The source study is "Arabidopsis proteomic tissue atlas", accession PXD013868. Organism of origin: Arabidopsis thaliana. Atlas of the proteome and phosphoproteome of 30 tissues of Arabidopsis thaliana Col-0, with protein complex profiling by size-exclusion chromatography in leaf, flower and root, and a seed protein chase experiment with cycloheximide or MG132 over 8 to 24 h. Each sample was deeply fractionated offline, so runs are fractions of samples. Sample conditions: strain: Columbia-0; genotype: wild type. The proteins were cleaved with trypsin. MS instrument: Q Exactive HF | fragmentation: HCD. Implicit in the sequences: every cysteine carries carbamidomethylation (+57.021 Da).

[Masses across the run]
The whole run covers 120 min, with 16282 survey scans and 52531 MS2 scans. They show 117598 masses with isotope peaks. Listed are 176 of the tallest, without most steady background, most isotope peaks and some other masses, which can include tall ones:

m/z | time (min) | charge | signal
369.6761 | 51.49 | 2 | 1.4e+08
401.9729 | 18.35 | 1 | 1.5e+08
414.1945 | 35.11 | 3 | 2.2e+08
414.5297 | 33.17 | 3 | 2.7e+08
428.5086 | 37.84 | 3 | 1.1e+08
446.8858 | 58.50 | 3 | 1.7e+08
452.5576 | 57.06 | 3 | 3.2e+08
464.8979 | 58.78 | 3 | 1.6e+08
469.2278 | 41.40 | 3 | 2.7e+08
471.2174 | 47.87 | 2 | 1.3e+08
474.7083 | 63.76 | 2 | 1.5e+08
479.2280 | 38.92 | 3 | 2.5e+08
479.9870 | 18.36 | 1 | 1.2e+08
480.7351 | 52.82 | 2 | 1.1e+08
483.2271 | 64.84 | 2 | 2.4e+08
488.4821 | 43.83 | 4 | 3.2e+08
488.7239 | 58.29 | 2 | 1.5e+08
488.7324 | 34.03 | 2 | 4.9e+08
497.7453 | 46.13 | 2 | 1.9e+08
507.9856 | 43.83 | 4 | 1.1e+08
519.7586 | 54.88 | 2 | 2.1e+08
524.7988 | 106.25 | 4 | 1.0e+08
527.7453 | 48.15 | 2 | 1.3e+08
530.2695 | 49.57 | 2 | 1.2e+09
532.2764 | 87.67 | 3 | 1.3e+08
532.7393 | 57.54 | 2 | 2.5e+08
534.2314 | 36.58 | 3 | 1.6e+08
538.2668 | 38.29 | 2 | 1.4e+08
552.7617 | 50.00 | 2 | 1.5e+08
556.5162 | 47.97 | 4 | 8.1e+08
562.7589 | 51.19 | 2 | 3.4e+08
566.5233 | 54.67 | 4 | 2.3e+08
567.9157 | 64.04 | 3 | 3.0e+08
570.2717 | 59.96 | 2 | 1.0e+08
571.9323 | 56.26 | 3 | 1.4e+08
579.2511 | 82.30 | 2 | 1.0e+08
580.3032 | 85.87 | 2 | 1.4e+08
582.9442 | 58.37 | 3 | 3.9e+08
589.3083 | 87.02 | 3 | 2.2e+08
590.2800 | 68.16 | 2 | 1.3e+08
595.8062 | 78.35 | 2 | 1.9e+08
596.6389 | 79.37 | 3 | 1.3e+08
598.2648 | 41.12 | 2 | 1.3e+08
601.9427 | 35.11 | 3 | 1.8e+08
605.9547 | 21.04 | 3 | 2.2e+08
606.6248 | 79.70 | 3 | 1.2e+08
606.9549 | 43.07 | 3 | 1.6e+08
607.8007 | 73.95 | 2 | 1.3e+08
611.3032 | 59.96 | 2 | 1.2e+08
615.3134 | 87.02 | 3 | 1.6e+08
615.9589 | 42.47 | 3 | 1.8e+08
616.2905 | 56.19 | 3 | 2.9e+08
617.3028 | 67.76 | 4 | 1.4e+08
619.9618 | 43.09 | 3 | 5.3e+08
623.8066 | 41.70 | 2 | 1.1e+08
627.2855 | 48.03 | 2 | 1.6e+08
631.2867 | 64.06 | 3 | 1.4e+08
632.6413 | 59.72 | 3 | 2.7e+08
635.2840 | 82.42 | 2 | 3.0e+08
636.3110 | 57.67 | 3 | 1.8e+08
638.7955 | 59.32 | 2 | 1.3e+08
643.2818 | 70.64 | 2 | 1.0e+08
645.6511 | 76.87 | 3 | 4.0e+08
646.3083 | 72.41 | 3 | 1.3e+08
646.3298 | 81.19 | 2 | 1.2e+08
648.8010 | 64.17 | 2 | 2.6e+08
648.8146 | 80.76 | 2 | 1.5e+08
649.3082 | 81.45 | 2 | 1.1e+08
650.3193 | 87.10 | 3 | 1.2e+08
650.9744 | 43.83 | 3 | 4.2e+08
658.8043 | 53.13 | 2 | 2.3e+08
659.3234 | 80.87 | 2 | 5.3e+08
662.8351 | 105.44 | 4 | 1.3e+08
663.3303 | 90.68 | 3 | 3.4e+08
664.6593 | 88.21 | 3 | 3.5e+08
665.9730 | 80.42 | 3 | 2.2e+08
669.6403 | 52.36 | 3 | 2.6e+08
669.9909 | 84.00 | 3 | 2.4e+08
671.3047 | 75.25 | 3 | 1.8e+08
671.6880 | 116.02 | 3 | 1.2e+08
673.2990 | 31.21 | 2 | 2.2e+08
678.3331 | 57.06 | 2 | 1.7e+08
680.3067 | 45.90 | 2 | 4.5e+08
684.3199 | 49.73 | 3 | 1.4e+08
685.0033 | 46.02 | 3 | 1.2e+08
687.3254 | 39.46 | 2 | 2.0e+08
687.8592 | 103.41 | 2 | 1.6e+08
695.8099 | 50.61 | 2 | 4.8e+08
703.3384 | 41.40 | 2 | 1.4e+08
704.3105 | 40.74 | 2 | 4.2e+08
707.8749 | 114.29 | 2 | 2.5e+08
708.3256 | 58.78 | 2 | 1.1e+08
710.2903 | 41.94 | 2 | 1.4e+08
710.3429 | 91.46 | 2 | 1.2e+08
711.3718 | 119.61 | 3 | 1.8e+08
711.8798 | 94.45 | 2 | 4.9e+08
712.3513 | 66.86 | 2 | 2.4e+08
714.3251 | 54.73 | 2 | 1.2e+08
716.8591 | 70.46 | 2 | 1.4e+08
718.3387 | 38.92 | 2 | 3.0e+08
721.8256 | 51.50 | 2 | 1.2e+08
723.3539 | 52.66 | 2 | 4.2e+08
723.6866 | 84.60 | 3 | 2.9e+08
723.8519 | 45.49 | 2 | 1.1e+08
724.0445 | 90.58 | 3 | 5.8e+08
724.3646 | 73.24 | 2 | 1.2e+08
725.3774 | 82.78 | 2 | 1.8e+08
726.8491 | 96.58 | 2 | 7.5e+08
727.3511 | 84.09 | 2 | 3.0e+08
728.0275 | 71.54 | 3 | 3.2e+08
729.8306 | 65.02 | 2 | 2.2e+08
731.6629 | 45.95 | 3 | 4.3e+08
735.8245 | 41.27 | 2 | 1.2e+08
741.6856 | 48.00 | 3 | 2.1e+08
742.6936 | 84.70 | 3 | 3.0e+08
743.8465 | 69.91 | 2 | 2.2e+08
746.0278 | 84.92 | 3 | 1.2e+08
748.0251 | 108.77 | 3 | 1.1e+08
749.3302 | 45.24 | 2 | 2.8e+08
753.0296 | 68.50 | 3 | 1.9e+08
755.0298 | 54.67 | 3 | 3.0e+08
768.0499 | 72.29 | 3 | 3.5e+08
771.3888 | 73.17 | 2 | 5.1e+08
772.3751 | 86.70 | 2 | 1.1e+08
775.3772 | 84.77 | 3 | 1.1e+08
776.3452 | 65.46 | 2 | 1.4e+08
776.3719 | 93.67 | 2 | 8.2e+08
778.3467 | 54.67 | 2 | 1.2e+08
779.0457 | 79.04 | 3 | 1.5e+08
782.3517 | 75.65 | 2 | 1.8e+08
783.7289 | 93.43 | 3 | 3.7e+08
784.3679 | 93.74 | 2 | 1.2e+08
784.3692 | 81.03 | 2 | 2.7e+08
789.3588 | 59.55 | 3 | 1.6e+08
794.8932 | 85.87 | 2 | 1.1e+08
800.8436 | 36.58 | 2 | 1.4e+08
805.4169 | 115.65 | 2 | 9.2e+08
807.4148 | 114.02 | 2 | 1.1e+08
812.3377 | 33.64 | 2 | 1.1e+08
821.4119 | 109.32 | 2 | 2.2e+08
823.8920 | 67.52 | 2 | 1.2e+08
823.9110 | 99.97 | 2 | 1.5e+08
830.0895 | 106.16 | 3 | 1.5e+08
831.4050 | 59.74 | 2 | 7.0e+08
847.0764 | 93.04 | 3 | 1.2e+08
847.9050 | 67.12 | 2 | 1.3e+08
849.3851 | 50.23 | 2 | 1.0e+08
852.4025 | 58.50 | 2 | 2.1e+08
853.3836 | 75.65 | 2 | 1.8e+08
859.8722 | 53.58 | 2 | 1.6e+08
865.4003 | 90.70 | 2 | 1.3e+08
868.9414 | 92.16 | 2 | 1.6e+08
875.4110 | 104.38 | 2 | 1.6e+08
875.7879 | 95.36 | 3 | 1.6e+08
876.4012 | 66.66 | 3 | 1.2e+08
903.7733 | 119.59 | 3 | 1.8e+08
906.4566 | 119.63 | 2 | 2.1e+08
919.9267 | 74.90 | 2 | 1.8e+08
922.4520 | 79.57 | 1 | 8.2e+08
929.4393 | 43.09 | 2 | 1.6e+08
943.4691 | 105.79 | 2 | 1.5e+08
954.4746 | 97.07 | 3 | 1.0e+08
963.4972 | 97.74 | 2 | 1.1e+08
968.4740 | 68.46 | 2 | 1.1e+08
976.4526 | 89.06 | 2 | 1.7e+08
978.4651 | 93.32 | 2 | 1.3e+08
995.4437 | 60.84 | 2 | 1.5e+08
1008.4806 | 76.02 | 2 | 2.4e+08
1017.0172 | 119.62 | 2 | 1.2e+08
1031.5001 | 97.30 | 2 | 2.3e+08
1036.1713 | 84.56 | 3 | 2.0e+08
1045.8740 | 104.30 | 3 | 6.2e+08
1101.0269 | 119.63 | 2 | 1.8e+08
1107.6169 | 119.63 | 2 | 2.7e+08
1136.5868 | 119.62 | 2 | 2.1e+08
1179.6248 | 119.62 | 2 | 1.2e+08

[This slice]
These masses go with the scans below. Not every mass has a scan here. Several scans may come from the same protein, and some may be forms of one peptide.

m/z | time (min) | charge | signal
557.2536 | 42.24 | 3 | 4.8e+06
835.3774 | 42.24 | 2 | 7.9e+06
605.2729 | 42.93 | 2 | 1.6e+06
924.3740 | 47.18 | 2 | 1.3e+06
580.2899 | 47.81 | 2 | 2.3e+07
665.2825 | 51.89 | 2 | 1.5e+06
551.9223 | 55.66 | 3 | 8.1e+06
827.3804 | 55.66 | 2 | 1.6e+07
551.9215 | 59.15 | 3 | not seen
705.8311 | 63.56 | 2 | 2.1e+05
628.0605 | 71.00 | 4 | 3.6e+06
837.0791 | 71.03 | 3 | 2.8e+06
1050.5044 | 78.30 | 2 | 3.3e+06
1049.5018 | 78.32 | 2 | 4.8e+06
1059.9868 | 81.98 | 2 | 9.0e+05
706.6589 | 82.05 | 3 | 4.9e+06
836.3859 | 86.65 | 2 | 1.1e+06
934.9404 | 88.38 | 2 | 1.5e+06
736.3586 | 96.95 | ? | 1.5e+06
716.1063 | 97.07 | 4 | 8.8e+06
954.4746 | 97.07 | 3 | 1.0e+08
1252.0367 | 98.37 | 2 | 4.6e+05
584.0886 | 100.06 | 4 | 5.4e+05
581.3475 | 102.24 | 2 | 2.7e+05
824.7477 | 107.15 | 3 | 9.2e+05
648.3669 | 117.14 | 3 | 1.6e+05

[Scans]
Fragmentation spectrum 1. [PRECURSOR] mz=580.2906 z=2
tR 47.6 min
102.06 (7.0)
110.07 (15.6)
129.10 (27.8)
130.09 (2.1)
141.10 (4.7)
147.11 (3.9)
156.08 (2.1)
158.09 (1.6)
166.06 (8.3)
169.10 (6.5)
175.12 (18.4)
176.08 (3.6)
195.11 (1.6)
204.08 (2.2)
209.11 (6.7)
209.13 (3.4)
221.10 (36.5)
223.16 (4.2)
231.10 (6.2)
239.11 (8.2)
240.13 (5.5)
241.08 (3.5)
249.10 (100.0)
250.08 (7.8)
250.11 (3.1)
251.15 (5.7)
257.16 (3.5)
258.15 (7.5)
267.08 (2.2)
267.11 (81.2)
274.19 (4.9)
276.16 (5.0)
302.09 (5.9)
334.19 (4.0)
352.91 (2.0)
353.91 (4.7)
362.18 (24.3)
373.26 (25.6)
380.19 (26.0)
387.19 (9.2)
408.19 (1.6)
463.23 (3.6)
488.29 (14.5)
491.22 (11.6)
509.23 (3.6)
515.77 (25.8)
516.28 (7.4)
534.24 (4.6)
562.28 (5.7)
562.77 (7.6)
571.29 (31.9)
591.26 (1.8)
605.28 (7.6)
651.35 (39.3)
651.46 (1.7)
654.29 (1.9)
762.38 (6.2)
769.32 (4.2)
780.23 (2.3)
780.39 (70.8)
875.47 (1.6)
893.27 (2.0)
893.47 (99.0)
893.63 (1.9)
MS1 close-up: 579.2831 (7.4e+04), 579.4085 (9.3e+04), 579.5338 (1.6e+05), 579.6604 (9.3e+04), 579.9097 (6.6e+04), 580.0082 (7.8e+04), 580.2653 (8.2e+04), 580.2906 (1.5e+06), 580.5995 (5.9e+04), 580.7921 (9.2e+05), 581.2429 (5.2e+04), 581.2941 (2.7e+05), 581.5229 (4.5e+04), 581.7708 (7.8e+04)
Proposed peptide: EHLEYDVVR (99%)
Source protein: RNA cytidine acetyltransferase 1 (At1g10490, Q9XIK4)
Fragment ions:
mz,ion
175.12,y1
274.19,y2
373.26,y3
488.29,y4
651.35,y5
780.39,y6
893.47,y7
515.77,y8^2
267.11,b2
380.19,b3
509.23,b4
158.09,y1-17
257.16,y2-17
762.38,y6-18
249.10,b2-18
362.18,b3-18
491.22,b4-18
654.29,b5-18
769.32,b6-18
102.06,a1
239.11,a2
571.29,p-18^2
223.16,int HL-28
251.15,int HL
110.07,H immonium

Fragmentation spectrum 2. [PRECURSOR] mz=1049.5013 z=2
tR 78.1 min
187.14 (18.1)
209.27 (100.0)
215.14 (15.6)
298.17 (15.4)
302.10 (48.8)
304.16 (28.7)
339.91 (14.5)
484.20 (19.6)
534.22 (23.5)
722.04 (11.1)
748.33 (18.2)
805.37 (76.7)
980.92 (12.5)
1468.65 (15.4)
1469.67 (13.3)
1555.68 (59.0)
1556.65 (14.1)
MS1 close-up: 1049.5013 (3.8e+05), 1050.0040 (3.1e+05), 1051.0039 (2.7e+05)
Proposed peptide: TLTNLSSGYENIGTLDDER (90%)
Source protein: SAM domain-containing protein (AXX17_At3g42950, A0A178VKI3)
Fragment ions:
mz,ion
304.16,y2
534.22,y4
748.33,y6
805.37,y7
1468.65,y13
1555.68,y14
215.14,b2
298.17,b3-18
187.14,a2

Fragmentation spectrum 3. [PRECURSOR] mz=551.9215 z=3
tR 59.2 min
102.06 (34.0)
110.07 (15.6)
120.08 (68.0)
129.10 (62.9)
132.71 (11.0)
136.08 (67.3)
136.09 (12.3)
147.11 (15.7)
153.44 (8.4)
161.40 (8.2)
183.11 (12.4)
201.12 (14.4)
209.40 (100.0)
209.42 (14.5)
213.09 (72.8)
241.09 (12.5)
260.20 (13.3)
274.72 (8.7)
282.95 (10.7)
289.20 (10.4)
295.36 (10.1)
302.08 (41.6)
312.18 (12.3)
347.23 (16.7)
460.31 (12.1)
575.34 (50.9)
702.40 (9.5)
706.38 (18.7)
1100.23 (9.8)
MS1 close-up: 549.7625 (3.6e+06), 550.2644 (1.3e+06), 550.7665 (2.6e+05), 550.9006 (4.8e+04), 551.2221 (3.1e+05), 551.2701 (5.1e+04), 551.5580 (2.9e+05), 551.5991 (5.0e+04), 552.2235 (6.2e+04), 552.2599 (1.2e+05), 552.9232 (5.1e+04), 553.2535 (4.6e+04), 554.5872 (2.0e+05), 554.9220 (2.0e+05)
Proposed peptide: SKEEEEDTMDLSIK (90%)
Source protein: F-box/kelch-repeat protein At1g24800 (At1g24800, P0DI02)
Fragment ions:
mz,ion
147.11,y1
260.20,y2
347.23,y3
460.31,y4
575.34,y5
706.38,y6
129.10,y1-18
102.06,E immonium

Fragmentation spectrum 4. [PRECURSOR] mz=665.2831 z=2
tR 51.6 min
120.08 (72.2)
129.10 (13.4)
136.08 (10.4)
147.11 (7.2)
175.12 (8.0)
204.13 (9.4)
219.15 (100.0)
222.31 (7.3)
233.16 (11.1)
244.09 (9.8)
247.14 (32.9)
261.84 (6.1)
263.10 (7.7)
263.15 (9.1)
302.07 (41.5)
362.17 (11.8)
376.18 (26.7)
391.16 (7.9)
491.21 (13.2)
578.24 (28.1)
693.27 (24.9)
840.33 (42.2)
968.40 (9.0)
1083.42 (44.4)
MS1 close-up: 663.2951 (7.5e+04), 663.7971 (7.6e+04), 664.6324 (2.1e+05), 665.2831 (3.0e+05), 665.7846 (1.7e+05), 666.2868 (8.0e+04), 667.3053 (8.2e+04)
Proposed peptide: VFDQFDSN[Deamidated]GDGK (99%)
Source protein: Probable calcium-binding protein CML27 (CML27, Q9LE22)
Fragment ions:
mz,ion
147.11,y1
204.13,y2
376.18,y4
491.21,y5
578.24,y6
693.27,y7
840.33,y8
968.40,y9
1083.42,y10
247.14,b2
362.17,b3
129.10,y1-18
219.15,a2
244.09,int DQ
263.10,int FD
391.16,int FDQ
120.08,F immonium

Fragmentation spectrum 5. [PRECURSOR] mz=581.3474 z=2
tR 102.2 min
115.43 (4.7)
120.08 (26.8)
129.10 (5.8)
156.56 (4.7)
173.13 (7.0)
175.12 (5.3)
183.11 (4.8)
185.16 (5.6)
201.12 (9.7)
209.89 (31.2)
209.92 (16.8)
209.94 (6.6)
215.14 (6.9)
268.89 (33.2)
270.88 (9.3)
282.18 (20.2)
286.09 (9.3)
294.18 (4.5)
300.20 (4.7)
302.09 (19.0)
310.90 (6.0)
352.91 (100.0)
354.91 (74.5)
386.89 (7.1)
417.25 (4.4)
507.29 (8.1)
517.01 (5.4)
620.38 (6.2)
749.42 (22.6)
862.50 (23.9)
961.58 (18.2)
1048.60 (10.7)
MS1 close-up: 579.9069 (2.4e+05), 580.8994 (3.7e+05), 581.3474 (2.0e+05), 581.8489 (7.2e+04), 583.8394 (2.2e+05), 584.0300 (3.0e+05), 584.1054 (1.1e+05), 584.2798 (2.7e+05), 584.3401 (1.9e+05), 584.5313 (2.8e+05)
Proposed peptide: ISVLELGGVFK (99%)
Source protein: Probable calcium-binding protein CML27 (CML27, Q9LE22)
Fragment ions:
mz,ion
294.18,y2
507.29,y5
620.38,y6
749.42,y7
862.50,y8
961.58,y9
1048.60,y10
201.12,b2
300.20,b3
129.10,y1-18
183.11,b2-18
282.18,b3-18
173.13,a2
120.08,F immonium

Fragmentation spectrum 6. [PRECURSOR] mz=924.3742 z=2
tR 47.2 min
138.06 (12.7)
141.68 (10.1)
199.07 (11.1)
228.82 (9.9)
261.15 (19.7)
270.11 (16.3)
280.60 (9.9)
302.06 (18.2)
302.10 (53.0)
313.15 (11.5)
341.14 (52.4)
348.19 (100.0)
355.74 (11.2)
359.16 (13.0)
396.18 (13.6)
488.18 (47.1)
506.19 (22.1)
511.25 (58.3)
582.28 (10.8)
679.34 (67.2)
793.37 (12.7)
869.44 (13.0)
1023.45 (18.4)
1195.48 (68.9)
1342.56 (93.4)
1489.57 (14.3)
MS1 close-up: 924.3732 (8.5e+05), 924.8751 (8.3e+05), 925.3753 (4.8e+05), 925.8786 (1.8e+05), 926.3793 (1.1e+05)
Proposed peptide: ESAAM[Oxidation]FGDDDNPAYSNK (99%)
Source protein: Exocyst complex component EXO84C (EXO84C, Q9SY60)
Fragment ions:
mz,ion
261.15,y2
348.19,y3
511.25,y4
582.28,y5
679.34,y6
793.37,y7
1023.45,y9
1195.48,y11
1342.56,y12
1489.57,y13
359.16,b4
506.19,b5
199.07,b2-18
270.11,b3-18
341.14,b4-18
488.18,b5-18

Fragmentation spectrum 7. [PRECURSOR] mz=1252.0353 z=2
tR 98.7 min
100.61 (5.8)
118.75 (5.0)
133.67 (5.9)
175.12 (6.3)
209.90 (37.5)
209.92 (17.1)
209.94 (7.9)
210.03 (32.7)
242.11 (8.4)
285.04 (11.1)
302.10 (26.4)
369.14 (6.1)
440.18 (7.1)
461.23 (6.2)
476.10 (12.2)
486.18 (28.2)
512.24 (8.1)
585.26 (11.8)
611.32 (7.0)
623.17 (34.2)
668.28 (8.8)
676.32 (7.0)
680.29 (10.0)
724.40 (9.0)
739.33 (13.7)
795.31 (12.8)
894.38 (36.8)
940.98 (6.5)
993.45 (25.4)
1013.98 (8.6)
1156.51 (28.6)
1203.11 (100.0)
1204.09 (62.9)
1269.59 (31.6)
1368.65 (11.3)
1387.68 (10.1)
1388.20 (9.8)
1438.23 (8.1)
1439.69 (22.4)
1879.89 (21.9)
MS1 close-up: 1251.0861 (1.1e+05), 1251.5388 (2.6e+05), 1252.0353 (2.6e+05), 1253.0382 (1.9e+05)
Proposed peptide: not identified

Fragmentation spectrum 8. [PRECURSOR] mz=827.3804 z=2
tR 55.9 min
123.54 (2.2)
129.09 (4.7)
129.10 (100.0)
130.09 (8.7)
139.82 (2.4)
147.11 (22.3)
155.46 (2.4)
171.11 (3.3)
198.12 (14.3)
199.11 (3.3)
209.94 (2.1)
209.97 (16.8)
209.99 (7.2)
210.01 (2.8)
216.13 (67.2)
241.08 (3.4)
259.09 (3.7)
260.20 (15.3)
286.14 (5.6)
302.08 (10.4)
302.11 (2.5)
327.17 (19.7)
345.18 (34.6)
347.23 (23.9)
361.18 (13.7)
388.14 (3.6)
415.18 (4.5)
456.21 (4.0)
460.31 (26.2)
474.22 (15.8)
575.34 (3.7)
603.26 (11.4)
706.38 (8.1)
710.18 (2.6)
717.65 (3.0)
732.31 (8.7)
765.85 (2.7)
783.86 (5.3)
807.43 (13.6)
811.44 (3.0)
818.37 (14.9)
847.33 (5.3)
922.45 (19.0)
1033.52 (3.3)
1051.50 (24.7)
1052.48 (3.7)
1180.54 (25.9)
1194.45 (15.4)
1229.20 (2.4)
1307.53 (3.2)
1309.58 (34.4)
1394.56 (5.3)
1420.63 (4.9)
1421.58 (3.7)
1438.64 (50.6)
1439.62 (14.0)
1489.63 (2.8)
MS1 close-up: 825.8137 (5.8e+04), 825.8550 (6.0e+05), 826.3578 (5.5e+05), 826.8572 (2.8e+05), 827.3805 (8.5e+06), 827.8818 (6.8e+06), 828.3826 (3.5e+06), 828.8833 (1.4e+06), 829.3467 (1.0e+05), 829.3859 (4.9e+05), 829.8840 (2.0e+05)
Same neutral mass as scan 3, in a different charge state, but 3 min earlier. The peaks in common include scan 3's y1, y2, y3, y4, y5 and y6.
Proposed peptide: SKEEEEDTMDLSIK (99%)
Source protein: F-box/kelch-repeat protein At1g24800 (At1g24800, P0DI02)
Fragment ions:
mz,ion
147.11,y1
260.20,y2
347.23,y3
460.31,y4
575.34,y5
706.38,y6
807.43,y7
922.45,y8
1051.50,y9
1180.54,y10
1309.58,y11
1438.64,y12
783.86,y13^2
216.13,b2
345.18,b3
474.22,b4
603.26,b5
732.31,b6
847.33,b7
1194.45,b10
1307.53,b11
1394.56,b12
129.10,y1-18
130.09,y1-17
1420.63,y12-18
1421.58,y12-17
198.12,b2-18
199.11,b2-17
327.17,b3-18
456.21,b4-18
1489.63,b13-18
818.37,p-18^2
241.08,int EE-18
259.09,int EE
388.14,int EEE

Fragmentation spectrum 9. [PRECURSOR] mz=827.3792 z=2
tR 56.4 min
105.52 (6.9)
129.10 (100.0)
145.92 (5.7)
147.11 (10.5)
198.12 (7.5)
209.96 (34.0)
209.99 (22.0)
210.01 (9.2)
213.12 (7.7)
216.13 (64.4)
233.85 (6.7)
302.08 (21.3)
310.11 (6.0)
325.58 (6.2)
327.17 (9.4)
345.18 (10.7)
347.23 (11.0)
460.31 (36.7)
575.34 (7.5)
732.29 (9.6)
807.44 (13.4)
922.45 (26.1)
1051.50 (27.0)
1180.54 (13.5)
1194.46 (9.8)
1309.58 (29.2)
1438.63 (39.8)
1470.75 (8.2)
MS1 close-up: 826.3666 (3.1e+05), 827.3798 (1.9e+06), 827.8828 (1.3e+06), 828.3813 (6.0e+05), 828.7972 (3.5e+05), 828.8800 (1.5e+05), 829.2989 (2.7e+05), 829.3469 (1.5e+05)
Same neutral mass as scan 3, in a different charge state, but 3 min earlier. Shared peaks include that scan's y1, y3, y4 and y5.
Proposed peptide: SKEEEEDTMDLSIK (99%)
Source protein: F-box/kelch-repeat protein At1g24800 (At1g24800, P0DI02)
Fragment ions:
mz,ion
147.11,y1
347.23,y3
460.31,y4
575.34,y5
807.44,y7
922.45,y8
1051.50,y9
1180.54,y10
1309.58,y11
1438.63,y12
216.13,b2
345.18,b3
1194.46,b10
129.10,y1-18
198.12,b2-18
327.17,b3-18

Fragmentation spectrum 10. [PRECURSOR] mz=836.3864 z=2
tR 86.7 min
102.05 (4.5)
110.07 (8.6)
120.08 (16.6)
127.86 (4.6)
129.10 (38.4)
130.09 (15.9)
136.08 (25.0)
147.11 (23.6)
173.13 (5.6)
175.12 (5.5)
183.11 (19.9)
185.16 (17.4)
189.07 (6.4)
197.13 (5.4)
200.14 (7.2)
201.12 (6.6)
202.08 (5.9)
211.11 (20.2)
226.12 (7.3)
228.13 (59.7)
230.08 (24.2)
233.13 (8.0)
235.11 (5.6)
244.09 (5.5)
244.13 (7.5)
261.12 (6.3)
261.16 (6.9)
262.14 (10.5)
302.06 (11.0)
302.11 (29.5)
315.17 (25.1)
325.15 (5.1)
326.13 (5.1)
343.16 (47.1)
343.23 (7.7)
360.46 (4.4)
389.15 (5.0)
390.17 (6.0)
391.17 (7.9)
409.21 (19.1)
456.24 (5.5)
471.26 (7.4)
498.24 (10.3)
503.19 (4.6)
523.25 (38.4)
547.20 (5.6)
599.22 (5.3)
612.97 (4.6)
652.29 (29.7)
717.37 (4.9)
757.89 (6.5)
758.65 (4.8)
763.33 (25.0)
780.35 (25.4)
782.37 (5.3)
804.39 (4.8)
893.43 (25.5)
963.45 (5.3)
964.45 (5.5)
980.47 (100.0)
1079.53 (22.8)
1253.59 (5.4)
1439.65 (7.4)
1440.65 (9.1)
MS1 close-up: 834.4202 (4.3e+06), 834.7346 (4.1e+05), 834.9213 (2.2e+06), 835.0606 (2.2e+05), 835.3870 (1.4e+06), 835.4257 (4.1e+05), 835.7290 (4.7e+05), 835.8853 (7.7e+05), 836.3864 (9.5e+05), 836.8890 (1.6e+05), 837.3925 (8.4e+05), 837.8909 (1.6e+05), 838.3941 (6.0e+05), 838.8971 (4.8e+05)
Proposed peptide: no peptide assigned

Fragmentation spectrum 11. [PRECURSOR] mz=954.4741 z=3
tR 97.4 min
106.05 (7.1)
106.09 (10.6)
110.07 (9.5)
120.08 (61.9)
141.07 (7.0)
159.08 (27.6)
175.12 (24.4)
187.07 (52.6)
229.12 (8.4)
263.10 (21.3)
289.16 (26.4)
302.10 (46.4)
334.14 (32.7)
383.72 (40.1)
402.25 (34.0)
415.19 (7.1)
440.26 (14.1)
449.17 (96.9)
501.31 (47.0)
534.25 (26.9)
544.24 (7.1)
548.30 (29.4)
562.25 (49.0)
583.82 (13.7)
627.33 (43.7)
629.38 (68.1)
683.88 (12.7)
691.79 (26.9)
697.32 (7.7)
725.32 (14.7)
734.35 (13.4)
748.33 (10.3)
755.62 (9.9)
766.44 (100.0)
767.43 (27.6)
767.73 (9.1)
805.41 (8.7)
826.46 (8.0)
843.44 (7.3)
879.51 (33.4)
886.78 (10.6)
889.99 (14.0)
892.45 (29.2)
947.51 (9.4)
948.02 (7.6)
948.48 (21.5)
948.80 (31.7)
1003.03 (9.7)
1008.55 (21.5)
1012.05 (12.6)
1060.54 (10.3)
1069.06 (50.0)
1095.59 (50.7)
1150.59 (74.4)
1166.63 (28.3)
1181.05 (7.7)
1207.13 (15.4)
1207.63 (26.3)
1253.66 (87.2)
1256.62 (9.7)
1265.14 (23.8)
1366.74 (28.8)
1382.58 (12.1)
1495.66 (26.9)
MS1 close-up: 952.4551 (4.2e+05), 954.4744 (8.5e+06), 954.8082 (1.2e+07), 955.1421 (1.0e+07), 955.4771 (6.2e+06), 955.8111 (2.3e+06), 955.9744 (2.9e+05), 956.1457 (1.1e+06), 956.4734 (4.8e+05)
Proposed peptide: DAFDLYDQDKNGLISASELHQVLNR (99%)
Source protein: Probable calcium-binding protein CML27 (CML27, Q9LE22)
Fragment ions:
mz,ion
175.12,y1
289.16,y2
402.25,y3
501.31,y4
629.38,y5
766.44,y6
383.72,y6^2
879.51,y7
440.26,y7^2
1008.55,y8
1095.59,y9
548.30,y9^2
1166.63,y10
583.82,y10^2
1253.66,y11
627.33,y11^2
1366.74,y12
683.88,y12^2
889.99,y16^2
947.51,y17^2
1069.06,y19^2
1150.59,y20^2
1207.13,y21^2
892.45,y23^3
187.07,b2
334.14,b3
449.17,b4
562.25,b5
725.32,b6
1382.58,b12
691.79,b12^2
1495.66,b13
748.33,b13^2
1181.05,b21^2
1003.03,y18-17^2
1060.54,y19-17^2
544.24,b5-18
159.08,a2
534.25,a5
697.32,a6
948.48,p-18^3
948.80,p-17^3
229.12,int DL
263.10,int FD
110.07,H immonium
120.08,F immonium
1207.63,y21^2 isotope

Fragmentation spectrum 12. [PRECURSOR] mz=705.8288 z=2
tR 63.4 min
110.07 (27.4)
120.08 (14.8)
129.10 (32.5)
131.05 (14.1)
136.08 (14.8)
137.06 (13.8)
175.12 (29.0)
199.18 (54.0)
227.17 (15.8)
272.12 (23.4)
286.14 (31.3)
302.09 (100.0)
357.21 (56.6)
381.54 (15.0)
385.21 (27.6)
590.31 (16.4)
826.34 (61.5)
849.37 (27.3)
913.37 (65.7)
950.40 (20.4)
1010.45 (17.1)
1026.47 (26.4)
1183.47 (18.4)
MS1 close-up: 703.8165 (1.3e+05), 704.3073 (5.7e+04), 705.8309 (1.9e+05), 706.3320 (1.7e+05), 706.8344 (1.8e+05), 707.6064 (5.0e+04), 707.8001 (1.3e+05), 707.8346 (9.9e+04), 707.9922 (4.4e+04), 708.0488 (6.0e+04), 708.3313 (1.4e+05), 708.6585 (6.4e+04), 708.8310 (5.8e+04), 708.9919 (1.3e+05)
Proposed peptide: LDGVLSPYDM[Oxidation]ER (90%)
Source protein: RNA cytidine acetyltransferase 1 (At1g10490, Q9XIK4)
Fragment ions:
mz,ion
175.12,y1
826.34,y6
913.37,y7
1026.47,y8
286.14,b3
385.21,b4
357.21,a4
272.12,int DGV
136.08,Y immonium

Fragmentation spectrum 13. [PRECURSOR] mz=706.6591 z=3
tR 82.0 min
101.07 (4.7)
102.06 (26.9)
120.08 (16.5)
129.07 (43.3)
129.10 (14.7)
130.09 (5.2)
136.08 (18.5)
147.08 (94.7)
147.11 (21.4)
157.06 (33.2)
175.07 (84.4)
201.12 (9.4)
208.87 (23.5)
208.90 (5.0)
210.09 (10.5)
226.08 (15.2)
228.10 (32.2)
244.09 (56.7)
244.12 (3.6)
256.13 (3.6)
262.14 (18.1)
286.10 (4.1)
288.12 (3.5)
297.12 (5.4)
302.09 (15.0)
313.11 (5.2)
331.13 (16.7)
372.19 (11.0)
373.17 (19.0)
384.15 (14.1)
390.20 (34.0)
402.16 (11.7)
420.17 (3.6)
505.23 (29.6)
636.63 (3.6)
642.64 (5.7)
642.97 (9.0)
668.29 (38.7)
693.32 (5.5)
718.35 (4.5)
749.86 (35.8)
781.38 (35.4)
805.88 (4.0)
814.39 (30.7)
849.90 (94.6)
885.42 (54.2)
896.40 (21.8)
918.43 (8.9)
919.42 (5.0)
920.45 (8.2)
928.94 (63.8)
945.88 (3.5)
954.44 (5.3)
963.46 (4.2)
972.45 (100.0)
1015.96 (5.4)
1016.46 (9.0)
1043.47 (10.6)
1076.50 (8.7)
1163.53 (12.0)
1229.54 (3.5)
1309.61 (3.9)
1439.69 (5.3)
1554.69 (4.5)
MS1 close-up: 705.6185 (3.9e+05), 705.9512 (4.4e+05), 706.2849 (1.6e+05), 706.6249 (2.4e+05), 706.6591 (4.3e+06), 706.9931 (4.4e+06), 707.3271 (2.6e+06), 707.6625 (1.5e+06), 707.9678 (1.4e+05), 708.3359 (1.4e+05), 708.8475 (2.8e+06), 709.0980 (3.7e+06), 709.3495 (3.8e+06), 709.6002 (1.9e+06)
Proposed peptide: SSSSAAEIRDAFDLYDQDK (99%)
Source protein: Probable calcium-binding protein CML27 (CML27, Q9LE22)
Fragment ions:
mz,ion
147.11,y1
262.14,y2
390.20,y3
505.23,y4
668.29,y5
781.38,y6
896.40,y7
1043.47,y8
1229.54,y10
693.32,y11^2
749.86,y12^2
814.39,y13^2
849.90,y14^2
885.42,y15^2
972.45,y17^2
1015.96,y18^2
175.07,b2
420.17,b5
129.10,y1-18
130.09,y1-17
372.19,y3-18
373.17,y3-17
805.88,y13-17^2
963.46,y17-18^2
157.06,b2-18
244.09,b3-18
331.13,b4-18
402.16,b5-18
147.08,a2
101.07,Q immonium
102.06,E immonium
120.08,F immonium
136.08,Y immonium
1016.46,y18^2 isotope

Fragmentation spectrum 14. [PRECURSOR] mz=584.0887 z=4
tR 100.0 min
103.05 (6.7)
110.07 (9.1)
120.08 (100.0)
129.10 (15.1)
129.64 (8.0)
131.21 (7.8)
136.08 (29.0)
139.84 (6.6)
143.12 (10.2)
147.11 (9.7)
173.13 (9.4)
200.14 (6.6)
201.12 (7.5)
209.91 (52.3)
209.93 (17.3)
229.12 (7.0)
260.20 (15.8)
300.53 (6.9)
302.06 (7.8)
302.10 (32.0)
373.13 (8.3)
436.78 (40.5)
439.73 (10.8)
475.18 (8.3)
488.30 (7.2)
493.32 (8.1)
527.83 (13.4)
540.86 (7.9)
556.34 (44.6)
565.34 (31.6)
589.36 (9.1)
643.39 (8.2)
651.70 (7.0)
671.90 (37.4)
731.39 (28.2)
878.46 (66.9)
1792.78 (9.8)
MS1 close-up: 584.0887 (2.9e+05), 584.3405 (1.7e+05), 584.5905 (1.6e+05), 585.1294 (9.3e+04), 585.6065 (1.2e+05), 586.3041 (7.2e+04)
Proposed peptide: VRPHVLLGLSGVGGIFNEEVLK (99%)
Source protein: NAD-dependent malic enzyme 2, mitochondrial (NAD-ME2, Q8L7K9)
Fragment ions:
mz,ion
147.11,y1
260.20,y2
488.30,y4
731.39,y6
878.46,y7
439.73,y7^2
589.36,b5
436.78,b8^2
493.32,b9^2
565.34,b11^2
643.39,b13^2
671.90,b14^2
129.10,y1-18
120.08,b2-17^2
527.83,b10-18^2
556.34,b11-18^2
173.13,int LS-28
201.12,int LS
229.12,int EV
110.07,H immonium

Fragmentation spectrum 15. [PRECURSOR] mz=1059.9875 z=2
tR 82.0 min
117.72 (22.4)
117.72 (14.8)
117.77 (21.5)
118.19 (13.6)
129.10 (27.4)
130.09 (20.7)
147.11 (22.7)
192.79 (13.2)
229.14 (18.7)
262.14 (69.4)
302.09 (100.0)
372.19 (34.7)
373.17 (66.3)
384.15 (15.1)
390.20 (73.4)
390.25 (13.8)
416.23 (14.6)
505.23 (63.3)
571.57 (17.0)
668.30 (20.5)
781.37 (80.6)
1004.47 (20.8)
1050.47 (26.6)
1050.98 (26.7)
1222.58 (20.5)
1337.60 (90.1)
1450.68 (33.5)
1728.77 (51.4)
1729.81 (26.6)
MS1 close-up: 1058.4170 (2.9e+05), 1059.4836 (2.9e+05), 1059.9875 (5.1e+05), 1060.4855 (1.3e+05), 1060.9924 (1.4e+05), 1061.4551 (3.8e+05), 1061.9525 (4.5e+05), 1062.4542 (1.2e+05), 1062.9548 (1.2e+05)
Proposed peptide: SSSSAAEIRDAFDLYDQDK via the M+1 peak (90%)
Source protein: Probable calcium-binding protein CML27 (CML27, Q9LE22)
Fragment ions:
mz,ion
147.11,y1
262.14,y2
390.20,y3
505.23,y4
668.30,y5
781.37,y6
1004.47,b10
1222.58,b12
1337.60,b13
1450.68,b14
1728.77,b16
129.10,y1-18
130.09,y1-17
372.19,y3-18
373.17,y3-17
1050.47,p-18^2
1050.98,p-17^2

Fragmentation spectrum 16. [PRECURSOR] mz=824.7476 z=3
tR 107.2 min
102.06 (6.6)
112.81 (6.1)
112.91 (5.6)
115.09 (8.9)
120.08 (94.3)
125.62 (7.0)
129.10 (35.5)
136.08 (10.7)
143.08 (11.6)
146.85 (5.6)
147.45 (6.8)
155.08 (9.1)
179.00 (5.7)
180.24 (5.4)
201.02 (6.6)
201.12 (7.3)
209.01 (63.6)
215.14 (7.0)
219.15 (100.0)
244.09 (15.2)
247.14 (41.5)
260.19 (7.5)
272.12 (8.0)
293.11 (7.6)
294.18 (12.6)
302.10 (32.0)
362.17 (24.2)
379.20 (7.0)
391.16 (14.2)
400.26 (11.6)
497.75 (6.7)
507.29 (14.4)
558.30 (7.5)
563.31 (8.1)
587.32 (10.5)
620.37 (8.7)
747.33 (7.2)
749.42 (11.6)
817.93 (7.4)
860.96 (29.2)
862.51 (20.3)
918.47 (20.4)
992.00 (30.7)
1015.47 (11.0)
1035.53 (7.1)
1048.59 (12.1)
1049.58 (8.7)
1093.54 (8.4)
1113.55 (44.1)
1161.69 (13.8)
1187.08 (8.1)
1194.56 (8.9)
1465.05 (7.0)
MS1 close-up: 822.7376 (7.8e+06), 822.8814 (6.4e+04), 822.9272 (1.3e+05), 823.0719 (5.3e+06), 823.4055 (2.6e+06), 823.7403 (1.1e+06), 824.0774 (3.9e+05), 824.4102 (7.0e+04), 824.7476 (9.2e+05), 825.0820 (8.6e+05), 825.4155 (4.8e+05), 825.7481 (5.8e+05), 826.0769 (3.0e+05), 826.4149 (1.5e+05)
Compared with scan 5, the neutral mass is about 1310.54 Da heavier. Recurring here: scan 5's y2, y5, y6, y7, y8 and y10.
Proposed peptide: VFDQFDSN[Deamidated]GDGKISVLELGGVFK (90%)
Source protein: Probable calcium-binding protein CML27 (CML27, Q9LE22)
Fragment ions:
mz,ion
294.18,y2
507.29,y5
620.37,y6
749.42,y7
862.51,y8
1048.59,y10
1161.69,y11
860.96,y17^2
918.47,y18^2
992.00,y19^2
1113.55,y21^2
1187.08,y22^2
247.14,b2
362.17,b3
129.10,y1-18
747.33,b14-18^2
219.15,a2
201.12,int IS
244.09,int DQ
391.16,int FDQ
102.06,E immonium
120.08,F immonium

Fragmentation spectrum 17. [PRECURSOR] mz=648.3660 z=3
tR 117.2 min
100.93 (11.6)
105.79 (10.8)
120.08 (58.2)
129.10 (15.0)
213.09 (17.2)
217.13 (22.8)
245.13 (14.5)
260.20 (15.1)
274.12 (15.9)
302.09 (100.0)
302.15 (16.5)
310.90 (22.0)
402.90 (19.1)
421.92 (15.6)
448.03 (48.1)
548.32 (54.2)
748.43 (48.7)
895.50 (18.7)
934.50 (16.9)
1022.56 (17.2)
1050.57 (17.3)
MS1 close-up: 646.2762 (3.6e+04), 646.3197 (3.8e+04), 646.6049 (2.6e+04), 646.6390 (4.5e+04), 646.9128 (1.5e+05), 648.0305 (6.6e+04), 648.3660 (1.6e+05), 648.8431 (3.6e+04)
Proposed peptide: HLLGSITPDLFSIPYLR via the M+1 peak (90%)
Source protein: Receptor protein kinase-like protein At4g34220 (At4g34220, Q94C77)
Fragment ions:
mz,ion
548.32,y4
748.43,y6
895.50,y7
934.50,b9
120.08,F immonium

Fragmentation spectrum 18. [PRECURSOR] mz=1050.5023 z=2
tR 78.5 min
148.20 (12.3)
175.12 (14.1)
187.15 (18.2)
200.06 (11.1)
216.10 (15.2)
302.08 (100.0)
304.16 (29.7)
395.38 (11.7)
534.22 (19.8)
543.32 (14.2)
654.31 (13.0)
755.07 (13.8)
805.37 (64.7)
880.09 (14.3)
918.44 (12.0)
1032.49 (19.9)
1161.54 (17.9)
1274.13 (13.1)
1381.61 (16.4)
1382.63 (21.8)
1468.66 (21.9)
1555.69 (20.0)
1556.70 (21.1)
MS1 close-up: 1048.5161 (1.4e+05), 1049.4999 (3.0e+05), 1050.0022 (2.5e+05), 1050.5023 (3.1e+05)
Proposed peptide: TLTNLSSGYENIGTLDDER via the M+2 peak (99%)
Source protein: SAM domain-containing protein (AXX17_At3g42950, A0A178VKI3)
Fragment ions:
mz,ion
175.12,y1
304.16,y2
534.22,y4
805.37,y7
918.44,y8
1032.49,y9
1161.54,y10
1381.61,y12
1468.66,y13
1555.69,y14
543.32,b5
187.15,a2
216.10,int TN
1556.70,y14 isotope

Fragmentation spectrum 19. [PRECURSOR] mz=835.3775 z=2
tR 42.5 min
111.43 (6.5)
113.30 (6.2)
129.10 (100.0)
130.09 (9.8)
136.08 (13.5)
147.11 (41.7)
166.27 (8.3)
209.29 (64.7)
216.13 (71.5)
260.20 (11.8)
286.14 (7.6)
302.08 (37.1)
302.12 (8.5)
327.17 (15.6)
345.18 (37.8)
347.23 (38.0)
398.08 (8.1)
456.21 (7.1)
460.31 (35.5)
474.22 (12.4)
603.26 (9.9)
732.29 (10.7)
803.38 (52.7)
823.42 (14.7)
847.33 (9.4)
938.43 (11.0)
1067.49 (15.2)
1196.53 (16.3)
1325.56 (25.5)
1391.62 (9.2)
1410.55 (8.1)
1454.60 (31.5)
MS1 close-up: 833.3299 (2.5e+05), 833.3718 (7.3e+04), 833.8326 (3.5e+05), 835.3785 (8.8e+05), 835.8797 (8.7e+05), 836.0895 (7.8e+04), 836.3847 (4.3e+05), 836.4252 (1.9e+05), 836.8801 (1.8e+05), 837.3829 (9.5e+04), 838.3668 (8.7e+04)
Compared with scan 8, this peptide measures about 15.99 Da heavier. Shared peaks include scan 8's b3, b4, b5, b7, y1, y2, y3 and y4. Moved by the same mass: that scan's b12 to 1410.55, y7 to 823.42, y8 to 938.43, y9 to 1067.49, y10 to 1196.53.
Proposed peptide: SKEEEEDTM[Oxidation]DLSIK (99%)
Source protein: F-box/kelch-repeat protein At1g24800 (At1g24800, P0DI02)
Fragment ions:
mz,ion
147.11,y1
260.20,y2
347.23,y3
460.31,y4
823.42,y7
938.43,y8
1067.49,y9
1196.53,y10
1325.56,y11
1454.60,y12
216.13,b2
345.18,b3
474.22,b4
603.26,b5
732.29,b6
847.33,b7
1410.55,b12
129.10,y1-18
130.09,y1-17
327.17,b3-18
456.21,b4-18
803.38,p-64^2

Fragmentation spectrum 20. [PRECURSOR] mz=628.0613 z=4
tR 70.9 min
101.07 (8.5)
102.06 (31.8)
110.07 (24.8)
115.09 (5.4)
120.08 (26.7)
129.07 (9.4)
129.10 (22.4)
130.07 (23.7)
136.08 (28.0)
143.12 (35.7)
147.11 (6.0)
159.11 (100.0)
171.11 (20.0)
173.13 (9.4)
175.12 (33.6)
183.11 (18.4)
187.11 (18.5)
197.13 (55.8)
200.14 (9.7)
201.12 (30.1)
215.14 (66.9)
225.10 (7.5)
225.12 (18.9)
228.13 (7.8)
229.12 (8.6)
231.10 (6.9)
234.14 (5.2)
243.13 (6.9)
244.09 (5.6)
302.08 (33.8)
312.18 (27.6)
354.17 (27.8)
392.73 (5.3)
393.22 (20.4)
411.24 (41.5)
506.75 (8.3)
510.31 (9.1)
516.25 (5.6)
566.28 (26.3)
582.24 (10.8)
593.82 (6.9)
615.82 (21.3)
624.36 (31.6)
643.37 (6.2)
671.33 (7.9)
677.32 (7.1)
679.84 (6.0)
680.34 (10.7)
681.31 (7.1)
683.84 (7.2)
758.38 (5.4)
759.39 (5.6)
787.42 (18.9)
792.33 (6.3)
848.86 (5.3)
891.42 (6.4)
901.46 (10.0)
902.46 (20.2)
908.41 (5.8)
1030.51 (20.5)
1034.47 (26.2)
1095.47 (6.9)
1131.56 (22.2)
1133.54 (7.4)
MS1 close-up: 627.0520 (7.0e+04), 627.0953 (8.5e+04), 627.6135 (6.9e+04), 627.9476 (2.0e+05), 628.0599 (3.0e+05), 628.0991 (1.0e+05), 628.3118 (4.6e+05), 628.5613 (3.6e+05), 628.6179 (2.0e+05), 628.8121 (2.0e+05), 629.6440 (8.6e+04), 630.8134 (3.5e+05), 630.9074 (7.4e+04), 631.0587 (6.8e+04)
Proposed peptide: EIEVSHWGNVQVTENYNVVHR (99%)
Source protein: Dolichyl-diphosphooligosaccharide--protein glycosyltransferase subunit 1A (OST1A, Q9SFX3)
Fragment ions:
mz,ion
175.12,y1
312.18,y2
411.24,y3
510.31,y4
624.36,y5
787.42,y6
901.46,y7
1030.51,y8
1131.56,y9
566.28,y9^2
615.82,y10^2
679.84,y11^2
680.34,y17^3
243.13,b2
506.75,y8-18^2
671.33,y11-17^2
225.12,b2-18
354.17,b3-18
677.32,b6-18
1034.47,b9-18
1133.54,b10-18
102.06,a1
215.14,a2
159.11,int VS-28
173.13,int VT-28
183.11,int VT-18
187.11,int VS
200.14,int VQ-28
201.12,int VT
225.10,int SH
228.13,int VQ
229.12,int EV
231.10,int TE
244.09,int EN
101.07,Q immonium
110.07,H immonium
136.08,Y immonium

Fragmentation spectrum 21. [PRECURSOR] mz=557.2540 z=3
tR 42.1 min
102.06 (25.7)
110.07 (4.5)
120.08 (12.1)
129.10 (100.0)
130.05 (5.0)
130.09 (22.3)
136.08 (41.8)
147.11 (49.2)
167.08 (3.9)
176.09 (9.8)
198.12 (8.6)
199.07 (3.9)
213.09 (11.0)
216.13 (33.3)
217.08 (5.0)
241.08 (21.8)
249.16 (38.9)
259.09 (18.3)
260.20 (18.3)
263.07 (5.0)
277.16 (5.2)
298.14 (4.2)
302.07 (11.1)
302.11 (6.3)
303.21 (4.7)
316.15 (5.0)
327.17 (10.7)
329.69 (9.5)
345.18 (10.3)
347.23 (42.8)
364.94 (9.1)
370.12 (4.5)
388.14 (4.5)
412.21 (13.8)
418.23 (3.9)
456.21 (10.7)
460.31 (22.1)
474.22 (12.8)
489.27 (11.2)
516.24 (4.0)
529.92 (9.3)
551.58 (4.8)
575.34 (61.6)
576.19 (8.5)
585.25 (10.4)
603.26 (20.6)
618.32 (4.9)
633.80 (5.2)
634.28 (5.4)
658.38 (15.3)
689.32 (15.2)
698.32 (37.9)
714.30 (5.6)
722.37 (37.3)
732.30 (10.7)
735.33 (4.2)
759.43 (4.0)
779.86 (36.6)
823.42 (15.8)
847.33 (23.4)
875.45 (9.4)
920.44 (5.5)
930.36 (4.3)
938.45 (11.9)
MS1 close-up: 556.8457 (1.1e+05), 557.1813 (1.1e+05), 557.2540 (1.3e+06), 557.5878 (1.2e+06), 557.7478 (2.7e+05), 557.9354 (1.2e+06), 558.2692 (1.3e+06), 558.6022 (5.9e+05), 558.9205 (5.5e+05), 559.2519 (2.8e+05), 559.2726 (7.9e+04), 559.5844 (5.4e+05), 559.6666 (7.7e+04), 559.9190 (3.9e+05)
The same neutral mass as scan 19, in a different charge state and at about the same time. Shared peaks include scan 19's b6, b7, y1, y2, y3, y4, y7 and y8.
Proposed peptide: SKEEEEDTM[Oxidation]DLSIK (99%)
Source protein: F-box/kelch-repeat protein At1g24800 (At1g24800, P0DI02)
Fragment ions:
mz,ion
147.11,y1
260.20,y2
347.23,y3
460.31,y4
575.34,y5
722.37,y6
823.42,y7
412.21,y7^2
938.45,y8
216.13,b2
345.18,b3
474.22,b4
603.26,b5
732.30,b6
847.33,b7
129.10,y1-18
130.09,y1-17
658.38,y6-64
759.43,y7-64
920.44,y8-18
198.12,b2-18
327.17,b3-18
456.21,b4-18
585.25,b5-18
930.36,b8-18
551.58,p-17^3
199.07,int DT-18
217.08,int DT
241.08,int EE-18
259.09,int EE
263.07,int M[Oxidation]D
298.14,int DLS-18
316.15,int DLS
370.12,int EEE-18
388.14,int EEE
102.06,E immonium

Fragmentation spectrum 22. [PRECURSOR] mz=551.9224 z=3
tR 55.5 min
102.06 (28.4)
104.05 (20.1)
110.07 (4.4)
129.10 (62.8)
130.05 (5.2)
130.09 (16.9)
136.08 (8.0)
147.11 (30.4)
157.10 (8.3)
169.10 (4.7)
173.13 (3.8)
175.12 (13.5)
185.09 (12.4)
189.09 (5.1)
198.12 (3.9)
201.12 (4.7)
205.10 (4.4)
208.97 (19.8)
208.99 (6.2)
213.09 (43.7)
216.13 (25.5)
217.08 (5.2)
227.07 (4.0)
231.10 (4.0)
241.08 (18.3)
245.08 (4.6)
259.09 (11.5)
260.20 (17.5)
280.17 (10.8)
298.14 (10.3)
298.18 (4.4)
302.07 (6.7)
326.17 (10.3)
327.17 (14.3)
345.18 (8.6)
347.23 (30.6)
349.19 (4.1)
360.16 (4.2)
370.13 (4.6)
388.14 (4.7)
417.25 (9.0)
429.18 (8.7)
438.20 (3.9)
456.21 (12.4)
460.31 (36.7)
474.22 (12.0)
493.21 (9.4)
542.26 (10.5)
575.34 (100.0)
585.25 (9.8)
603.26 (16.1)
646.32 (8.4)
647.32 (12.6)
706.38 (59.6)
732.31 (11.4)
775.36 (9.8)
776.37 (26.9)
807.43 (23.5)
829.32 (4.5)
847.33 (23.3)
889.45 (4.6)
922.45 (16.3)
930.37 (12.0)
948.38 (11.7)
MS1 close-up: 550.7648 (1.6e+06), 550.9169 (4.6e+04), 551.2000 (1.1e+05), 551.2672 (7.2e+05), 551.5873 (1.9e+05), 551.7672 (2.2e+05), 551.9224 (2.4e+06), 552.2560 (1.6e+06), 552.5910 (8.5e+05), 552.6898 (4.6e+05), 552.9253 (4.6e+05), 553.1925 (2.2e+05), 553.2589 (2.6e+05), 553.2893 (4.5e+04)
Same neutral mass as scan 8, at another charge and at about the same time. Recurring here: that scan's y1, y2, y3, y4, y5, y6, y7 and y8.
Proposed peptide: SKEEEEDTMDLSIK (99%)
Source protein: F-box/kelch-repeat protein At1g24800 (At1g24800, P0DI02)
Fragment ions:
mz,ion
147.11,y1
260.20,y2
347.23,y3
460.31,y4
575.34,y5
706.38,y6
807.43,y7
922.45,y8
216.13,b2
345.18,b3
474.22,b4
603.26,b5
732.31,b6
847.33,b7
948.38,b8
129.10,y1-18
130.09,y1-17
775.36,y13-17^2
198.12,b2-18
327.17,b3-18
456.21,b4-18
585.25,b5-18
829.32,b7-18
930.37,b8-18
173.13,int LS-28
189.09,int DT-28
201.12,int LS
217.08,int DT
227.07,int ED-18
231.10,int EE-28
241.08,int EE-18
245.08,int ED
259.09,int EE
360.16,int MDL
370.13,int EEE-18
388.14,int EEE
102.06,E immonium
104.05,M immonium

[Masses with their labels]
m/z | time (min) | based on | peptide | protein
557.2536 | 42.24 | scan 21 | SKEEEEDTM[Oxidation]DLSIK | At1g24800
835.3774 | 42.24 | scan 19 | SKEEEEDTM[Oxidation]DLSIK | At1g24800
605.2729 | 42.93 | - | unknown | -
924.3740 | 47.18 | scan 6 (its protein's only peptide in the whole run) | ESAAM[Oxidation]FGDDDNPAYSNK | EXO84C (rests on one peptide)
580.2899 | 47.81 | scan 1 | EHLEYDVVR | At1g10490
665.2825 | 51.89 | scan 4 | VFDQFDSN[Deamidated]GDGK | CML27
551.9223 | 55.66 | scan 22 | SKEEEEDTMDLSIK | At1g24800
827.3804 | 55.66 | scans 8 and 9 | SKEEEEDTMDLSIK | At1g24800
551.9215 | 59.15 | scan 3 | SKEEEEDTMDLSIK | At1g24800
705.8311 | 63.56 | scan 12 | LDGVLSPYDM[Oxidation]ER | At1g10490
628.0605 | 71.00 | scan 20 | EIEVSHWGNVQVTENYNVVHR | OST1A
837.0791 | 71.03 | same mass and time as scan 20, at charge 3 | EIEVSHWGNVQVTENYNVVHR | OST1A
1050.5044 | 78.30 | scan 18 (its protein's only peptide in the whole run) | TLTNLSSGYENIGTLDDER via the M+2 peak | SAM domain-containing protein (A0A178VKI3) (rests on one peptide)
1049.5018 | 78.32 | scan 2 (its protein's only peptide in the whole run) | TLTNLSSGYENIGTLDDER | SAM domain-containing protein (A0A178VKI3) (rests on one peptide)
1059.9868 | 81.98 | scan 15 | SSSSAAEIRDAFDLYDQDK via the M+1 peak | CML27
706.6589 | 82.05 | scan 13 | SSSSAAEIRDAFDLYDQDK | CML27
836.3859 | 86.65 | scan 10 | unknown | -
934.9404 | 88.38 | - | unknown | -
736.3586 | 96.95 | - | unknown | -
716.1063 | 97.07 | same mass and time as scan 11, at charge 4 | DAFDLYDQDKNGLISASELHQVLNR | CML27
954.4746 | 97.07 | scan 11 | DAFDLYDQDKNGLISASELHQVLNR | CML27
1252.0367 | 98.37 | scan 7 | unknown | -
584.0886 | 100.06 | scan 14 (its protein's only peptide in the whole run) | VRPHVLLGLSGVGGIFNEEVLK | NAD-ME2 (rests on one peptide)
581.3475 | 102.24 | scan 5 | ISVLELGGVFK | CML27
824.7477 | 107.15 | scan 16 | VFDQFDSN[Deamidated]GDGKISVLELGGVFK | CML27
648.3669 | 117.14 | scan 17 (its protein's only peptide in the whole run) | HLLGSITPDLFSIPYLR via the M+1 peak | At4g34220 (rests on one peptide)

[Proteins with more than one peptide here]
- Scans 1 and 12: 2 peptides of RNA cytidine acetyltransferase 1 (At1g10490, Q9XIK4). These scans cover residues 336-344 and 818-829 of its 1028 residues.
- Scans 4, 5, 11, 13, 15 and 16: 5 peptides of Probable calcium-binding protein CML27 (CML27, Q9LE22). These scans cover residues 27-49 and 86-119 of its 170 residues.